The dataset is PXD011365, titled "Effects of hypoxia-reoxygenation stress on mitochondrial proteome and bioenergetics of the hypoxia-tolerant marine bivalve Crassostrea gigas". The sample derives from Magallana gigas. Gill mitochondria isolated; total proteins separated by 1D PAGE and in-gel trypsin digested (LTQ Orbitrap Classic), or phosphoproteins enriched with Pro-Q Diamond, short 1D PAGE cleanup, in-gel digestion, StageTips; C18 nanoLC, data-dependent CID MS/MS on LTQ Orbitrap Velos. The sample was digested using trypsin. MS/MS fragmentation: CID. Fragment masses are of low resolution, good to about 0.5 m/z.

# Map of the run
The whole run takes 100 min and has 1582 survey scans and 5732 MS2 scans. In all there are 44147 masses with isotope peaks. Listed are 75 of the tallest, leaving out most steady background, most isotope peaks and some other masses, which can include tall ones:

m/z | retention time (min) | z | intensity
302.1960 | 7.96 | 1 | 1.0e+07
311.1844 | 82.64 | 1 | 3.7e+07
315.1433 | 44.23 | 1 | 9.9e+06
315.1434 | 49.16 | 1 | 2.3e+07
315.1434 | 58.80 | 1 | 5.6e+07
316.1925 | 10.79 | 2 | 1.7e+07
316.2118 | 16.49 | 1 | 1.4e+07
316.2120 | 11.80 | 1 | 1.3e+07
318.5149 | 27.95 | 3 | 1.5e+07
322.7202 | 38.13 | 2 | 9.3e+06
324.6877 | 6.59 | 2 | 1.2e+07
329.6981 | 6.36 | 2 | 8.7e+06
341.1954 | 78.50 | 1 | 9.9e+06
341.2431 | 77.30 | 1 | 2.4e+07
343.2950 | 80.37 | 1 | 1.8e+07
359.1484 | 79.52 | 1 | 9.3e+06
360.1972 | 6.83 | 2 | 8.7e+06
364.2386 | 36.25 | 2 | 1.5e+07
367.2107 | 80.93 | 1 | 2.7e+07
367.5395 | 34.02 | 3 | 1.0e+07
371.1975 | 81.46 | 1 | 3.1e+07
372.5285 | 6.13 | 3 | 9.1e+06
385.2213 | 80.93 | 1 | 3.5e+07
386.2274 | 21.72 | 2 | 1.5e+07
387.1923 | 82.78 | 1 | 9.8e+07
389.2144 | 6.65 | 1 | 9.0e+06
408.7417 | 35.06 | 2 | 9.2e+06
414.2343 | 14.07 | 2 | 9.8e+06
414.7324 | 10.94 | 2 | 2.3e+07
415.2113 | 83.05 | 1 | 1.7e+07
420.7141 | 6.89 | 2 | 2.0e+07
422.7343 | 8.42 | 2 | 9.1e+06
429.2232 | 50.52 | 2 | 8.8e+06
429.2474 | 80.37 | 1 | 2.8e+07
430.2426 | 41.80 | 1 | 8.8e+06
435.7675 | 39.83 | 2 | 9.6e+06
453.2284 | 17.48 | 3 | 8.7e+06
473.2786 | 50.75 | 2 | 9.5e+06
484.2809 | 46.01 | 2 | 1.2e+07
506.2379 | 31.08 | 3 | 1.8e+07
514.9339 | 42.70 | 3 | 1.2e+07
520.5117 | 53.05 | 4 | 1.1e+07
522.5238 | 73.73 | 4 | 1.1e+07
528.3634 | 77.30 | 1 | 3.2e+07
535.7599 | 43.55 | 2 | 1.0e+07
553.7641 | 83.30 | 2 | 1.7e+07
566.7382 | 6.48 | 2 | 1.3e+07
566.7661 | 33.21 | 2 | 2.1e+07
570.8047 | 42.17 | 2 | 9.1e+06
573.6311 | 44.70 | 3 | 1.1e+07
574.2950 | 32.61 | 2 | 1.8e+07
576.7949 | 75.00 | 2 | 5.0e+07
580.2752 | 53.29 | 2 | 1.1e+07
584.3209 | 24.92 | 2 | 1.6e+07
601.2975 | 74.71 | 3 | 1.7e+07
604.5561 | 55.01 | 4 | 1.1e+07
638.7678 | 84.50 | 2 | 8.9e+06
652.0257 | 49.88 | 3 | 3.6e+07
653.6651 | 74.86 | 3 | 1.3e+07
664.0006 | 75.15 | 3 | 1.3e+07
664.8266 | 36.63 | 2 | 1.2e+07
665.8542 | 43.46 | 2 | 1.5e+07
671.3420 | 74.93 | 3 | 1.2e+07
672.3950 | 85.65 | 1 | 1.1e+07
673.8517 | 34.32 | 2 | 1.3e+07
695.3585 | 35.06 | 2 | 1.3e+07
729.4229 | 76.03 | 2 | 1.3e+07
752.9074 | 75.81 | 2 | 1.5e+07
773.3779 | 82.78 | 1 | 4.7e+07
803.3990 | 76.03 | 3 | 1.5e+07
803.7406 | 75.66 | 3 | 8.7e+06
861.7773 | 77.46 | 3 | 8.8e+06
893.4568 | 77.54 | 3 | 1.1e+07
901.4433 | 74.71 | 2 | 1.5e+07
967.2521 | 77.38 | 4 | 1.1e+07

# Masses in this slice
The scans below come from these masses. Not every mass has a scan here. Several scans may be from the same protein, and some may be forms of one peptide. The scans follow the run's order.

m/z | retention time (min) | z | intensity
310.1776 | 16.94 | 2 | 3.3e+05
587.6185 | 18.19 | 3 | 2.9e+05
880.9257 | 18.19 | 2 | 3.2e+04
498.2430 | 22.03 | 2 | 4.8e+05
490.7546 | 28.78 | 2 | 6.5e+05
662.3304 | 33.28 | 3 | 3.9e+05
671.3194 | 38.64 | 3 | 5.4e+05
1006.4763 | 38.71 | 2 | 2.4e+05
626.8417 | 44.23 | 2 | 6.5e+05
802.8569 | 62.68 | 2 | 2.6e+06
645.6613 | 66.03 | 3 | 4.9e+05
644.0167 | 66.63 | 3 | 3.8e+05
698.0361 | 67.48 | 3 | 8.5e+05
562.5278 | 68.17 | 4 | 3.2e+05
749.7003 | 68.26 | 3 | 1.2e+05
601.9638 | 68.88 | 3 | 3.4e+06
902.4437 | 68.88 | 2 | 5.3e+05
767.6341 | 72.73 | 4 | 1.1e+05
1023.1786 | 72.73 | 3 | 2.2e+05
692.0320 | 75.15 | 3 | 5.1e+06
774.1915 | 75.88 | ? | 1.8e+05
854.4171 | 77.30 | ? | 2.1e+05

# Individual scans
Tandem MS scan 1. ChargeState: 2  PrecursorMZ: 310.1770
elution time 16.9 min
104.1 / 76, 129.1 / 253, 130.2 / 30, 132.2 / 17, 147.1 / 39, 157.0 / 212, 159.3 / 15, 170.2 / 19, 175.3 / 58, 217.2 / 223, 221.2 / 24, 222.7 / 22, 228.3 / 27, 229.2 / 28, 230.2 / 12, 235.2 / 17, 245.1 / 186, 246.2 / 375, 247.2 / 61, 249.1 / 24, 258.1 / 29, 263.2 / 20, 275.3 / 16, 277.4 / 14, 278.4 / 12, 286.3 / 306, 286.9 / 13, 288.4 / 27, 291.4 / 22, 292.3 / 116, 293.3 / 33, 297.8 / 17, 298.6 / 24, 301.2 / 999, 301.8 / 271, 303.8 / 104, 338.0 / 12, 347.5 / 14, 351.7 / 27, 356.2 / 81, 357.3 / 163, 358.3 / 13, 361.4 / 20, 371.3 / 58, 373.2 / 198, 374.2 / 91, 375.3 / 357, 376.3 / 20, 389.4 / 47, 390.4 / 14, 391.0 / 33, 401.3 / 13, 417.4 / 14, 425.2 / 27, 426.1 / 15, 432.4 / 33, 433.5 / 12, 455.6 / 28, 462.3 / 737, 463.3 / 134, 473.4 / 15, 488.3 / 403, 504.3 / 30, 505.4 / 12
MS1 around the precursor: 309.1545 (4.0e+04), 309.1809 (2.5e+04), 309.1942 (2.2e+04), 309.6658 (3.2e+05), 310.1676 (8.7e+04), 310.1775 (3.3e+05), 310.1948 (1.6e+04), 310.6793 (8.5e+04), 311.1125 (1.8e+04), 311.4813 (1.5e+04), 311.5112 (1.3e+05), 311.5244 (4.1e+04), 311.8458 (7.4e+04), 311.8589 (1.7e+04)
Marked peaks: none made
Shortlist: no peptide assigned

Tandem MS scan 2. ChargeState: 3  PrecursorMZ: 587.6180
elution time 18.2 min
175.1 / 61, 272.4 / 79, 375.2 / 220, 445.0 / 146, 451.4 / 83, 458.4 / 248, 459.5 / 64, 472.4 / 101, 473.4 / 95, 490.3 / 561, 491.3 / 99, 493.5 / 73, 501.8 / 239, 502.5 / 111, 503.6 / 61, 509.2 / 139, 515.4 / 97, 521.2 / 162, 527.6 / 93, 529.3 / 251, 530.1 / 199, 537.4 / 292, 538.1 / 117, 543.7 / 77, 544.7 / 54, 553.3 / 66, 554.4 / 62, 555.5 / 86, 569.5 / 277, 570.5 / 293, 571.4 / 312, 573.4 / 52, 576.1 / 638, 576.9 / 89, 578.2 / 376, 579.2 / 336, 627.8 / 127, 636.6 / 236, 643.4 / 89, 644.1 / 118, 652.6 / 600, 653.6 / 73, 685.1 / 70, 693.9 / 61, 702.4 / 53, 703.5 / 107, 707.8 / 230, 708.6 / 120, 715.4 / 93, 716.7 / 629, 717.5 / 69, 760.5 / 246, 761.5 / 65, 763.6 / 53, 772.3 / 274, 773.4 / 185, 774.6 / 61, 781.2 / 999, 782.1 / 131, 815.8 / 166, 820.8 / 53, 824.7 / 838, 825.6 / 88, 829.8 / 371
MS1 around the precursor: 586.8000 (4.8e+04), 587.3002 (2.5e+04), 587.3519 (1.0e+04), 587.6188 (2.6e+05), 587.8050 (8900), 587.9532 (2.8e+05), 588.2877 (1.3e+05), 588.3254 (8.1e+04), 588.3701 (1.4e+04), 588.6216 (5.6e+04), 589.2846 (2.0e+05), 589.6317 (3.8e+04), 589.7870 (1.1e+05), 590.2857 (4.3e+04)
Marked peaks:
175.1	y1+
375.2	y3+
445.0	y8++
458.4	b4+
459.5	b4+ 13C
490.3	y4+
491.3	y4+ 13C
537.4	y10++
636.6	b12++
652.6	y12++
693.9	b13++
703.5	y6+
716.7	y13++
760.5	y7+
761.5	y7+ 13C
781.2	y14++
824.7	y15++
Shortlist: {"LSEQETANKGNVDAER": "99%"}

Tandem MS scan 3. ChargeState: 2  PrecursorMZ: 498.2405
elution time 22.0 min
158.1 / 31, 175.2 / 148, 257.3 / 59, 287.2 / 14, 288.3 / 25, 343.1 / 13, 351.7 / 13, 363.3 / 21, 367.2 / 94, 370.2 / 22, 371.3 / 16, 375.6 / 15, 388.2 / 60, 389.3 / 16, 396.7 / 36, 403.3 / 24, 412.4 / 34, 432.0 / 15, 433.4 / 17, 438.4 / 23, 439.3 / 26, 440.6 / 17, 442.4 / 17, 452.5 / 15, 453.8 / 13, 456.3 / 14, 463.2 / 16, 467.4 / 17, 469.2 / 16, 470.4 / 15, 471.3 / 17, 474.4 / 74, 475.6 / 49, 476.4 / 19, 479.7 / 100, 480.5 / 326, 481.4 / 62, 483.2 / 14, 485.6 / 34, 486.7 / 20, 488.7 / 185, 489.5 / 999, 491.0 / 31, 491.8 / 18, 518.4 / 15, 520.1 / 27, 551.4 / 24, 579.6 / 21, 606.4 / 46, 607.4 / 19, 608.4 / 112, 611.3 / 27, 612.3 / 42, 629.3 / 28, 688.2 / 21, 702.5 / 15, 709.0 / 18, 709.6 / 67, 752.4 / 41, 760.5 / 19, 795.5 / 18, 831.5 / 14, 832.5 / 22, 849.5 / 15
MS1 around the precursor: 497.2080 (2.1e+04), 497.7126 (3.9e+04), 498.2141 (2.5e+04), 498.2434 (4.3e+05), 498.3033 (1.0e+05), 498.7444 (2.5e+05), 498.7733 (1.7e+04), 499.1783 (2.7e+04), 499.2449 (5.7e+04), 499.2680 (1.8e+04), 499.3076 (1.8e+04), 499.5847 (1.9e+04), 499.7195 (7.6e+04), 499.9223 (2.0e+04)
Marked peaks:
367.2	y3+
370.2	b4-H2O+
388.2	b4+
389.3	b4+ 13C
412.4	y8++
480.5	y4+
481.4	y4+ 13C
489.5	precursor-H2O++
551.4	y5+
608.4	y6+
611.3	b7-H2O+
612.3	b7-NH3+
629.3	b7+
832.5	b9-NH3+
Shortlist: {"DGNTGAIGYK": "99%"}

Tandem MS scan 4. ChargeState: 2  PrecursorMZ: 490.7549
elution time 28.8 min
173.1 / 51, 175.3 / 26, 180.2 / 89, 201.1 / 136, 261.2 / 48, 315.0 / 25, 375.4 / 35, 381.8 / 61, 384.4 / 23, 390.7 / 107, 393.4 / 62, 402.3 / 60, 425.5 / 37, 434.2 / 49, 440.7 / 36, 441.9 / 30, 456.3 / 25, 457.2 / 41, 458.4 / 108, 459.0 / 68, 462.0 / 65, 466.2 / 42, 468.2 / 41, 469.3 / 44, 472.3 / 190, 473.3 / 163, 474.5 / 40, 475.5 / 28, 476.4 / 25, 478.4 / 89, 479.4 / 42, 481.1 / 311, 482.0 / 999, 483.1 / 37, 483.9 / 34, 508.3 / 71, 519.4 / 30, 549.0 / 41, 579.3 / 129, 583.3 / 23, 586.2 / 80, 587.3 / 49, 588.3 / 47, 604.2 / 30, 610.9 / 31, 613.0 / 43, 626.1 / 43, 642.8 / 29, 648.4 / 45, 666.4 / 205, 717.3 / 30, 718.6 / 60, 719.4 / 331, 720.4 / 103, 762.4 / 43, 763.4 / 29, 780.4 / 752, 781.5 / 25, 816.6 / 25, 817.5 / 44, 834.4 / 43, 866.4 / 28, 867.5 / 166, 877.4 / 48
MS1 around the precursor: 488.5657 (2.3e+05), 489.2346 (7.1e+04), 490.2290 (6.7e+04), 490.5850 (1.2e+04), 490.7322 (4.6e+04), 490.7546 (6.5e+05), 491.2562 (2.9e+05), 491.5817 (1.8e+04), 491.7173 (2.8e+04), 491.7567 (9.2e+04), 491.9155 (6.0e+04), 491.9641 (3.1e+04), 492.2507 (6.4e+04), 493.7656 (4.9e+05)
Marked peaks:
173.1	a2+
201.1	b2+
390.7	y7++
393.4	y3+
402.3	b4+
456.3	b5-NH3+
473.3	b5+
474.5	b5+ 13C
482.0	precursor-H2O++
508.3	y4+
579.3	y5+
648.4	y6-H2O+
666.4	y6+
717.3	b7-H2O+
762.4	y7-H2O+
780.4	y7+
781.5	y7+ 13C
817.5	b8-NH3+
834.4	b8+
867.5	y8+
Shortlist: {"LSNSADFVK": "99%"}

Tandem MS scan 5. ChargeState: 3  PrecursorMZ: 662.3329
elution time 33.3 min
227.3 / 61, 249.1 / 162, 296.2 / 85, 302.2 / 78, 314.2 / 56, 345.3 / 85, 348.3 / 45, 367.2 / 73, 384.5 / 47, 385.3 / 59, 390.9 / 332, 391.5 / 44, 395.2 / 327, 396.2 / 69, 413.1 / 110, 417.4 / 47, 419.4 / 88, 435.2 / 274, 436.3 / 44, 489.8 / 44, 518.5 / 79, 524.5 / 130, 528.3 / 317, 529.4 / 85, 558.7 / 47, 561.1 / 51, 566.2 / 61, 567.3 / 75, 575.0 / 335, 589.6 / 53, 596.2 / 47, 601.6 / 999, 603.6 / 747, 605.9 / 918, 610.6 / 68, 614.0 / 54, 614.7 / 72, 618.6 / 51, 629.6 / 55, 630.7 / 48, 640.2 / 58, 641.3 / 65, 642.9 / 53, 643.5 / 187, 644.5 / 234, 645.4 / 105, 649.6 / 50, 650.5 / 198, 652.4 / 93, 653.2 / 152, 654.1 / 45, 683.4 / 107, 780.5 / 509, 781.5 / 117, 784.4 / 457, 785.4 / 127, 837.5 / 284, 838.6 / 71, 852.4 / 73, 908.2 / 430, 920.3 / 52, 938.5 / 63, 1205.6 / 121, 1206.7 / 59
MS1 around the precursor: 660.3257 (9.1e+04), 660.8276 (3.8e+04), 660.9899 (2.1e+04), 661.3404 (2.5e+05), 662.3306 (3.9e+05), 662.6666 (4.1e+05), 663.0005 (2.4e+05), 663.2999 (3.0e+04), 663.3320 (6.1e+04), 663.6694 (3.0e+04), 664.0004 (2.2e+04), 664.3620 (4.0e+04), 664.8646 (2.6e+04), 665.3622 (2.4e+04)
Marked peaks: none made
Shortlist: not identified

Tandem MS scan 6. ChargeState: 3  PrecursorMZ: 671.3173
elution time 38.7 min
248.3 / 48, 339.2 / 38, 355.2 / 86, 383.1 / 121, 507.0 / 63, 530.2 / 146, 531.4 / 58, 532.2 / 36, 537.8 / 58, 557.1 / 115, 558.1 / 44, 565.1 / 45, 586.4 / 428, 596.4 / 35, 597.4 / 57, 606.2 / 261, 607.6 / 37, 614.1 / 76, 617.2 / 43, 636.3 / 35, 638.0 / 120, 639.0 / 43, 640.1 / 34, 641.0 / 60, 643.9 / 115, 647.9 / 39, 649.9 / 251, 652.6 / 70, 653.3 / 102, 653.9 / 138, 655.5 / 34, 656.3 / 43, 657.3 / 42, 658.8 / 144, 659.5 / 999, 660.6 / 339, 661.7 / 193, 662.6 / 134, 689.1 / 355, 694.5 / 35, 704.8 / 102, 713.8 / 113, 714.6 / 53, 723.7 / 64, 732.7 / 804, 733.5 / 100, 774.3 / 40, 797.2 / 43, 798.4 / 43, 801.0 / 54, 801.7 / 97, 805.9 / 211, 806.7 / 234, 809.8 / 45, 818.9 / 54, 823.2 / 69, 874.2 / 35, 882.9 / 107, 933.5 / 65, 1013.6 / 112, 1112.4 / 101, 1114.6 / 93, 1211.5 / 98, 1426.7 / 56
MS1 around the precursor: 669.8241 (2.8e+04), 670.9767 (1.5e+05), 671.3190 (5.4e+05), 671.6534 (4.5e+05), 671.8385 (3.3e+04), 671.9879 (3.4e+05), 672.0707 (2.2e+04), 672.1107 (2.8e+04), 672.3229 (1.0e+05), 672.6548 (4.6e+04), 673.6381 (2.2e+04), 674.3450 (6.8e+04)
Marked peaks:
557.1	b10++
565.1	b5+
586.4	y5+
597.4	b11-H2O++
606.2	b11++
649.9	b12++
659.5	y12++
704.8	b13-H2O++
713.8	b13++
801.7	y7+
823.2	b7+
882.9	b16++
1112.4	b10+
1211.5	b11+
1426.7	b13+
Shortlist: {"QFTSTEESSDVSQPLQTK": "90%"}

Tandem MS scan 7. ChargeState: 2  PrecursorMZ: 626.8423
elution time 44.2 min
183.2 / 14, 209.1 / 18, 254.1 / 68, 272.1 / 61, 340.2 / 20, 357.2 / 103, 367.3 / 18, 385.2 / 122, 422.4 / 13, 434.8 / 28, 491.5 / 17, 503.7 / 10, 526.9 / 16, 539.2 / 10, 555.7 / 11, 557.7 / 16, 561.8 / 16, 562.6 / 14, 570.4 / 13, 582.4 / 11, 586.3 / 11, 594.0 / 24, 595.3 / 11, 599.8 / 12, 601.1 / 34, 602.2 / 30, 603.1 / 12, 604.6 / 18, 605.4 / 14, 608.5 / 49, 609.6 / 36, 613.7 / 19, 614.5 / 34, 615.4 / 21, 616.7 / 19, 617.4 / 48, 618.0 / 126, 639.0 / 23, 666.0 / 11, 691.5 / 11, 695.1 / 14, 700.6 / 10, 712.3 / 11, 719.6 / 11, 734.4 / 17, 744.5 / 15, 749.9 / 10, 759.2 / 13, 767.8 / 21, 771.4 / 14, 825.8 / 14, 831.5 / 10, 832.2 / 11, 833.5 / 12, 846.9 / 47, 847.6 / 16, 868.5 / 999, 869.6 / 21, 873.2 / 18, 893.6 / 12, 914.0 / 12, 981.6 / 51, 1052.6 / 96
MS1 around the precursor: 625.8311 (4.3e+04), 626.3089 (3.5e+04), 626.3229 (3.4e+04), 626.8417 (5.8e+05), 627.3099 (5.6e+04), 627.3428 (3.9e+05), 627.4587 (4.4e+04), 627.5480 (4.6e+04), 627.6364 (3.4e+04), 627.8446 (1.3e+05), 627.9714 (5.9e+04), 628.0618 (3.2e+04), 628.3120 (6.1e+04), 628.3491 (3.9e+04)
Marked peaks:
254.1	b3-H2O+
272.1	b3+
357.2	a4+
385.2	b4+
434.8	y8++
618.0	precursor-H2O++
868.5	y8+
869.6	y8+ 13C
981.6	y9+
1052.6	y10+
Shortlist: {"LSALPSYVTSSK": "99%"}

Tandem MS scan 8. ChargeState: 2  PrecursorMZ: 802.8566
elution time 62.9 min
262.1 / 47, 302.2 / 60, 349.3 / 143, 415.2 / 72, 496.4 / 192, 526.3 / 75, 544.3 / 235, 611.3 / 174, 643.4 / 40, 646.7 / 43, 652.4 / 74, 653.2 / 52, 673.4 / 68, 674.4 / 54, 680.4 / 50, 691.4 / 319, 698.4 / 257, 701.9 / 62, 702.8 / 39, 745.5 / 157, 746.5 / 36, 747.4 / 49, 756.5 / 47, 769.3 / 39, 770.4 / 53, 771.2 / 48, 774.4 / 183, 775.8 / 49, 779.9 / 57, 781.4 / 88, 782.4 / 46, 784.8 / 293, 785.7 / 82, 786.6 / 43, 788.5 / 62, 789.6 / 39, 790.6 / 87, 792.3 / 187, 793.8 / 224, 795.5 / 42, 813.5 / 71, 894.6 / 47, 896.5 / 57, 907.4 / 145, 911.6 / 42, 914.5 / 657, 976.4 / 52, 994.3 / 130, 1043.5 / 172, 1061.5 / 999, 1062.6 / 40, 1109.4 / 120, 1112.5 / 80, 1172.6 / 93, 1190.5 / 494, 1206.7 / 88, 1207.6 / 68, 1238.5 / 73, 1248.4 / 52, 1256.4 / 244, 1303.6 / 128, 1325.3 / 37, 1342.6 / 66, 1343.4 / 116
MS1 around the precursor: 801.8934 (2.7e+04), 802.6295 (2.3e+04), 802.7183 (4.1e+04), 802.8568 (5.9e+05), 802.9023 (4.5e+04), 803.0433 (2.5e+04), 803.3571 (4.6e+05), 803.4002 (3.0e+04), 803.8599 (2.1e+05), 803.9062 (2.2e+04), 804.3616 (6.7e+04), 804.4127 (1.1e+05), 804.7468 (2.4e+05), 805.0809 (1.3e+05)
Marked peaks: none made
Shortlist: no confident match

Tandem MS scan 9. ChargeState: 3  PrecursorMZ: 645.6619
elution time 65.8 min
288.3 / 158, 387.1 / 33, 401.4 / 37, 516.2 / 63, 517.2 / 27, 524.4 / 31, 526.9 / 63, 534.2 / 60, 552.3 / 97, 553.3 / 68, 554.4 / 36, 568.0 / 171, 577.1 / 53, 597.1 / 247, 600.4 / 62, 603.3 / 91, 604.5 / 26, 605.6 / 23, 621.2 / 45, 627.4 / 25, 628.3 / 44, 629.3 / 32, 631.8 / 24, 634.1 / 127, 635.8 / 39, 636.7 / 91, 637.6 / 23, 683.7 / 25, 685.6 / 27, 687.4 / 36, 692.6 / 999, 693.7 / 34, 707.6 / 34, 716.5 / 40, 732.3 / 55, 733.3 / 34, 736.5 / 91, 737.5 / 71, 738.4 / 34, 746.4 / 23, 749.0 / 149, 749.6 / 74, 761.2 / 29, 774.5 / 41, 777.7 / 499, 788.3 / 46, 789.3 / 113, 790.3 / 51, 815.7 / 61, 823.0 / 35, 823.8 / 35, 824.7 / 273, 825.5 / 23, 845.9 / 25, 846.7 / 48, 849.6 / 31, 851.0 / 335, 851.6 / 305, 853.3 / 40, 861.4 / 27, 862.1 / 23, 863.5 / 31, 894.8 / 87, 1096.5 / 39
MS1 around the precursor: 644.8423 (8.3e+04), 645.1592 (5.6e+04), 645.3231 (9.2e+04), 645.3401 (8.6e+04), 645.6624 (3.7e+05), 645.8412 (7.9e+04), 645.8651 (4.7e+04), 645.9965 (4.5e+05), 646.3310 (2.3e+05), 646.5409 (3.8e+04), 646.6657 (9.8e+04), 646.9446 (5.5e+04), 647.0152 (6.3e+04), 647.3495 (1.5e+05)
Marked peaks:
288.3	y2+
552.3	b5+
568.0	y15+++
597.1	y16+++
600.4	y10++
692.6	y12++
736.5	b7+
749.0	y13++
777.7	y14++
824.7	b15++
851.0	y15++
894.8	y16++
Shortlist: {"FSFGISPTHGPQLYDIR": "99%"}

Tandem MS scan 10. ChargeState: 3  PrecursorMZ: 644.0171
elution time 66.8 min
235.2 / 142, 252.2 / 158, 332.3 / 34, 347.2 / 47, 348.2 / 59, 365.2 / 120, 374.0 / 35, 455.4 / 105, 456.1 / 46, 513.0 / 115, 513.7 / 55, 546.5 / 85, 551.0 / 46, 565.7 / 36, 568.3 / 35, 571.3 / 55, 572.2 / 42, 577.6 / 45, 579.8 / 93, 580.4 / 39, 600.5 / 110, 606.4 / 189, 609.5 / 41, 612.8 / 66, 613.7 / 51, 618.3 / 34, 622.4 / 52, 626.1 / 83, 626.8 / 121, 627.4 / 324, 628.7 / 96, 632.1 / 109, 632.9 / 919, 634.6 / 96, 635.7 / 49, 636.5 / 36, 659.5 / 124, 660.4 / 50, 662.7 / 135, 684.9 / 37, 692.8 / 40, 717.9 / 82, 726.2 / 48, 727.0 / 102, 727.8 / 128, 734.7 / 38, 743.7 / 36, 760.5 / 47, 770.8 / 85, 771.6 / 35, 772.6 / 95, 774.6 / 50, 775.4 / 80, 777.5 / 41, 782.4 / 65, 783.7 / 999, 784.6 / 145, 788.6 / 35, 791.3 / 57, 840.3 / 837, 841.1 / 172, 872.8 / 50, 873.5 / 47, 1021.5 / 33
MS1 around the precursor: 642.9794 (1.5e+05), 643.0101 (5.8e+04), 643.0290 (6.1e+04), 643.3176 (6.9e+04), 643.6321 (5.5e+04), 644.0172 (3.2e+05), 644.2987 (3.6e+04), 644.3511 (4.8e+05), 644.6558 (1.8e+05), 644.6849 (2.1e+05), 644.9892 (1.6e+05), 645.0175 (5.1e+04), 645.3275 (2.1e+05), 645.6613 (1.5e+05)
Marked peaks:
235.2	b2-NH3+
252.2	b2+
332.3	y4+
347.2	b3-H2O+
348.2	b3-NH3+
365.2	b3+
455.4	y9++
513.0	y10++
546.5	y6+
579.8	b10++
606.4	y17+++
612.8	y12++
627.4	b11-H2O++
659.5	y7+
660.4	y7+ 13C
662.7	y13++
717.9	y14-H2O++
727.0	y14++
760.5	b7-NH3+
772.6	y8+
777.5	b7+
783.7	y15++
840.3	y16++
1021.5	b9+
Shortlist: {"NHIIEVAEDHLITIAGGK": "99%"}

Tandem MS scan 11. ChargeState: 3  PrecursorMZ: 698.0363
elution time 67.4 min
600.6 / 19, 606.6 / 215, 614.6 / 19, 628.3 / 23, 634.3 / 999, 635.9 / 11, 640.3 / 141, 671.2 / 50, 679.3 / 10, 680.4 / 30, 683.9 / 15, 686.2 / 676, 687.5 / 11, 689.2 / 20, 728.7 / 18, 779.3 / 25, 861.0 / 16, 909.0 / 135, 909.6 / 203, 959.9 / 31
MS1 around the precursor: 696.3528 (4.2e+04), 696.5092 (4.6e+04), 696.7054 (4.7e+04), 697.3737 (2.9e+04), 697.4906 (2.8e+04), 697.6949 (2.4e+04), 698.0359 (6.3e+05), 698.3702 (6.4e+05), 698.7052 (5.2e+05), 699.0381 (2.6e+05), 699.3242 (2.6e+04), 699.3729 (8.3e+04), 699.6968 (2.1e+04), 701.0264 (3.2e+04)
Marked peaks:
606.6	y16+++
640.3	y17+++
671.2	y12++
779.3	y14++
909.0	y16++
959.9	y17++
Shortlist: {"SSTPYTDLPTVHYSILGLK": "90%"}

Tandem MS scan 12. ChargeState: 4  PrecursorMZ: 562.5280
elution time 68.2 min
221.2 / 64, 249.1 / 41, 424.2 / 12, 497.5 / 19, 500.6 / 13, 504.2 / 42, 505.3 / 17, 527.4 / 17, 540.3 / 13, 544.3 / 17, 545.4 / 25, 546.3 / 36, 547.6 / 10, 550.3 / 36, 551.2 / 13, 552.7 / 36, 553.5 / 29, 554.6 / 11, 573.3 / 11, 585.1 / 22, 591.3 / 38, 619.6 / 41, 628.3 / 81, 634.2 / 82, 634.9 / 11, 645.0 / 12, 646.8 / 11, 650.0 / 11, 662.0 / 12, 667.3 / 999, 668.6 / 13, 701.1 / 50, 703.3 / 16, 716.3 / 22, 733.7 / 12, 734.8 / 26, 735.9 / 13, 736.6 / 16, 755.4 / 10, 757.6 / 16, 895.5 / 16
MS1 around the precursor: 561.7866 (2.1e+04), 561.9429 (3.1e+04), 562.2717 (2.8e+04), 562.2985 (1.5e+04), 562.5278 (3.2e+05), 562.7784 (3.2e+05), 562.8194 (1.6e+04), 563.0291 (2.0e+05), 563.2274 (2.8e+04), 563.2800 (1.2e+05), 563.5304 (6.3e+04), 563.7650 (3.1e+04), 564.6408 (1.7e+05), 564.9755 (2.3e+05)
Marked peaks:
221.2	a2+
249.1	b2+
552.7	y9-H2O++
591.3	y14+++
628.3	b10++ or y15-H2O+++
634.2	y15+++
667.3	y16+++
701.1	y11++
Shortlist: {"TFVEEKIYDEFVERSAER": "99%"}

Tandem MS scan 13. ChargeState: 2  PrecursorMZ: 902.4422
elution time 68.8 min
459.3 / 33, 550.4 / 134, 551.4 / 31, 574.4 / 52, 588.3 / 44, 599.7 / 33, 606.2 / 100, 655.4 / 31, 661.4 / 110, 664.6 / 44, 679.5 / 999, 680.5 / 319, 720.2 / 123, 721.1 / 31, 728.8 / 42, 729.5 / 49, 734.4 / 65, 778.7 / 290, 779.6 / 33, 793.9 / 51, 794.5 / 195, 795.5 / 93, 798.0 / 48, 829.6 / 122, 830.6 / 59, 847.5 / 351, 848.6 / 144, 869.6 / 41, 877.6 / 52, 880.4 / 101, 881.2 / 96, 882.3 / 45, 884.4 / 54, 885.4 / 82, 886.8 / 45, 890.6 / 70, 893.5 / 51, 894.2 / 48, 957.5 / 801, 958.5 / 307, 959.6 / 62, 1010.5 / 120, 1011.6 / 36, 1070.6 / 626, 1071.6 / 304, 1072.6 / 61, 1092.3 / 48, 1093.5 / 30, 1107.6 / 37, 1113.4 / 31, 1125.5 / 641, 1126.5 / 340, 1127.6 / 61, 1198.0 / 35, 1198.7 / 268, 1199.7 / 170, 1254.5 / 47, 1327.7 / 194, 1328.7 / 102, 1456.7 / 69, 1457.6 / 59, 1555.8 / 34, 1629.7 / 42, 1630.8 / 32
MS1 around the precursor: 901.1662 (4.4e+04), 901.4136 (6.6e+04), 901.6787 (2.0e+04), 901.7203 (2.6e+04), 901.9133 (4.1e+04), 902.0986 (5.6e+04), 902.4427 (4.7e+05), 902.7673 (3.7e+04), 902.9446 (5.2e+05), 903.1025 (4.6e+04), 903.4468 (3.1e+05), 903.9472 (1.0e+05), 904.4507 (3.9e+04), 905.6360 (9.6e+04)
Marked peaks:
459.3	b4-H2O+
550.4	y4+
551.4	y4+ 13C
588.3	b5-H2O+
606.2	b5+
655.4	y10-H2O++
661.4	y5-H2O+
664.6	y10++
679.5	y5+
680.5	y5+ 13C
720.2	y11-H2O++
728.8	y11++
734.4	b6+
778.7	y12++
794.5	y6+
795.5	y6+ 13C
829.6	b7-H2O+
847.5	b7+
848.6	b7+ 13C
893.5	precursor-H2O++
957.5	y7+
958.5	y7+ 13C
1010.5	b8+
1011.6	b8+ 13C
1070.6	y8+
1071.6	y8+ 13C
1107.6	b9-H2O+
1125.5	b9+
1126.5	b9+ 13C
1198.7	y9+
1199.7	y9+ 13C
1327.7	y10+
1328.7	y10+ 13C
1456.7	y11+
1457.6	y11+ 13C
1555.8	y12+
1629.7	b13+
1630.8	b13+ 13C
Shortlist: {"TFVEEKIYDEFVER": "99%"}

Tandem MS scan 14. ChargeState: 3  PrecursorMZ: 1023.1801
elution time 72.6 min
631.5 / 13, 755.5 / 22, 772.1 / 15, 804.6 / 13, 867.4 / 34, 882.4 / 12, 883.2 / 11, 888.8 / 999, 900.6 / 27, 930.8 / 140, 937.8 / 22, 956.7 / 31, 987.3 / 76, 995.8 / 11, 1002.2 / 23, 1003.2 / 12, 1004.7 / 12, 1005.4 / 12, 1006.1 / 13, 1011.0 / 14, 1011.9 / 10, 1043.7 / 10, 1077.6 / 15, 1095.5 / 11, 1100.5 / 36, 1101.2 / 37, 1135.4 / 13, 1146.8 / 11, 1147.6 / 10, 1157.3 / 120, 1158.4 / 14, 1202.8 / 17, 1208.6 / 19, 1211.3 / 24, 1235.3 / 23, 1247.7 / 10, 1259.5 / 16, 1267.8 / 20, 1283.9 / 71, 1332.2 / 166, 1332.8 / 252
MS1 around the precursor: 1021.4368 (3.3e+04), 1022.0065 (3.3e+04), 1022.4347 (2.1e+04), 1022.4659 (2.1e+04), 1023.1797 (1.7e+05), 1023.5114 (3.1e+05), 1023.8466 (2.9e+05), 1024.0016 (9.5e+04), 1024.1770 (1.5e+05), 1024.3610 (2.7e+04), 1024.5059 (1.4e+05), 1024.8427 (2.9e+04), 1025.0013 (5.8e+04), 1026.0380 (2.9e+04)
Marked peaks:
755.5	b8+
888.8	y27+++
930.8	y19++
956.7	y29+++
987.3	y20++
1100.5	y22++
1157.3	y23++
1235.3	y25++
1283.9	y26++
1332.2	y27++
Shortlist: {"EAGFPPGVINIIPGYGPTAGGAIASHM[Oxidation]DVDK": "90%"}

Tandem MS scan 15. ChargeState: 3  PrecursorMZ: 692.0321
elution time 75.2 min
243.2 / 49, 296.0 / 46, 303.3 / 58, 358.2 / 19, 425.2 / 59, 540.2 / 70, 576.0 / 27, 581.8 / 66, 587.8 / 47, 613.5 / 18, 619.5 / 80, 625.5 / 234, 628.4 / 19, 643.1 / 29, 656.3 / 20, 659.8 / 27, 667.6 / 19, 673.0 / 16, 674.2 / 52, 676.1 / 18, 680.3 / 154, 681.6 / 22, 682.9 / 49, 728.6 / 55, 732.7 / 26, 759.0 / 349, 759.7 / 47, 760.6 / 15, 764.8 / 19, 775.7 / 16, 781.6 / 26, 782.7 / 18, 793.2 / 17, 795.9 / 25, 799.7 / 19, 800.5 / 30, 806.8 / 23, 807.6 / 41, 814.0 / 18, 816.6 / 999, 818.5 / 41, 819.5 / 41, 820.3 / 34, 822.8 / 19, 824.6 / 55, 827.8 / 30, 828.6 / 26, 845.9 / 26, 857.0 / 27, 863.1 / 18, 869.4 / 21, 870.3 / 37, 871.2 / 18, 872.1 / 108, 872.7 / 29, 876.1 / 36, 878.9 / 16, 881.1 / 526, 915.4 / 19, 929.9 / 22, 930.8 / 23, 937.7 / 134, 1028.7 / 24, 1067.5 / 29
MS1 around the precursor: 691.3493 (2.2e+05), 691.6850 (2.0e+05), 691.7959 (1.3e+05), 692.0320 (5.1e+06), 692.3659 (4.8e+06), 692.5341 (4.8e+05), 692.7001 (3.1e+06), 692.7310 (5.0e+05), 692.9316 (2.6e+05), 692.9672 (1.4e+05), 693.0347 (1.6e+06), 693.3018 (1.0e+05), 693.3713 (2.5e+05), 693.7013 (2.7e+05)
Marked peaks:
303.3	y2+
425.2	b4-H2O+
540.2	b5-H2O+
619.5	y11-H2O++ or y16-H2O+++
625.5	y16+++
759.0	y13++
816.6	y14++
872.1	y15-H2O++
881.1	y15++
937.7	y16++
1028.7	y9+
Shortlist: {"EALEDFNQVLAAELLDKR": "90%"}

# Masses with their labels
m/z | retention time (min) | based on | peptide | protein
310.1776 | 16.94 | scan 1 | unknown | -
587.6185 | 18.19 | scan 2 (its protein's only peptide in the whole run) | LSEQETANKGNVDAER | Kinesin-like protein 6 (K1S0P1) (rests on one peptide)
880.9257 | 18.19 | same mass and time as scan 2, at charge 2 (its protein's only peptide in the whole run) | LSEQETANKGNVDAER | Kinesin-like protein 6 (K1S0P1) (rests on one peptide)
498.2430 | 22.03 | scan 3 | DGNTGAIGYK | Protein kinase domain-containing protein (A0A8W8MD73)
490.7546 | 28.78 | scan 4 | LSNSADFVK | Hepatocyte growth factor receptor (A0A8W8LLR9)
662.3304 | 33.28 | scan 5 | unknown | -
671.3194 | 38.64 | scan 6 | QFTSTEESSDVSQPLQTK | Hepatocyte growth factor receptor (A0A8W8LLR9)
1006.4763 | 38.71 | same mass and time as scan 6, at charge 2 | QFTSTEESSDVSQPLQTK | Hepatocyte growth factor receptor (A0A8W8LLR9)
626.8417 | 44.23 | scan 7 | LSALPSYVTSSK | Protein kinase domain-containing protein (A0A8W8MD73)
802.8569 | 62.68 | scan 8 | unknown | -
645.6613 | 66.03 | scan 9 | FSFGISPTHGPQLYDIR | Amine oxidase (A0A8W8M932)
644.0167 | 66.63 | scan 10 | NHIIEVAEDHLITIAGGK | Glycerol-3-phosphate dehydrogenase (A0A8W8L148)
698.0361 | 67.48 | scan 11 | SSTPYTDLPTVHYSILGLK | Dolichyl-diphosphooligosaccharide--protein glycosyltransferase subunit 2 (K1QHM2)
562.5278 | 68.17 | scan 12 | TFVEEKIYDEFVERSAER | aldehyde dehydrogenase (NAD(+)) (K1QNT7)
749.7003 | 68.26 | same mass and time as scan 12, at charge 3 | TFVEEKIYDEFVERSAER | aldehyde dehydrogenase (NAD(+)) (K1QNT7)
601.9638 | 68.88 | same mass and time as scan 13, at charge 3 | TFVEEKIYDEFVER | aldehyde dehydrogenase (NAD(+)) (K1QNT7)
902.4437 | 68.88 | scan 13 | TFVEEKIYDEFVER | aldehyde dehydrogenase (NAD(+)) (K1QNT7)
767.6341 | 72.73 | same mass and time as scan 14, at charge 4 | EAGFPPGVINIIPGYGPTAGGAIASHM[Oxidation]DVDK | aldehyde dehydrogenase (NAD(+)) (K1QNT7)
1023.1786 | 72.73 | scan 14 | EAGFPPGVINIIPGYGPTAGGAIASHM[Oxidation]DVDK | aldehyde dehydrogenase (NAD(+)) (K1QNT7)
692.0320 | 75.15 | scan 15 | EALEDFNQVLAAELLDKR | Mitochondrial import receptor subunit TOM70 (A0A8W8KPE4)
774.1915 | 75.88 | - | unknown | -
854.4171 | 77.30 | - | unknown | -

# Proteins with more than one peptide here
- Scans 3 and 7: 2 peptides of Protein kinase domain-containing protein (A0A8W8MD73, Magallana gigas). These scans cover residues 243-254 and 939-948 of its 1260 residues.
- Scans 4 and 6: 2 peptides of Hepatocyte growth factor receptor (A0A8W8LLR9, Magallana gigas). These scans cover residues 1075-1083 and 1539-1556 of its 1570 residues.
- Scans 12, 13 and 14: 3 peptides of aldehyde dehydrogenase (NAD(+)) (CGI_10012671, K1QNT7, Magallana gigas). These scans cover residues 229-259 and 327-344 of its 519 residues.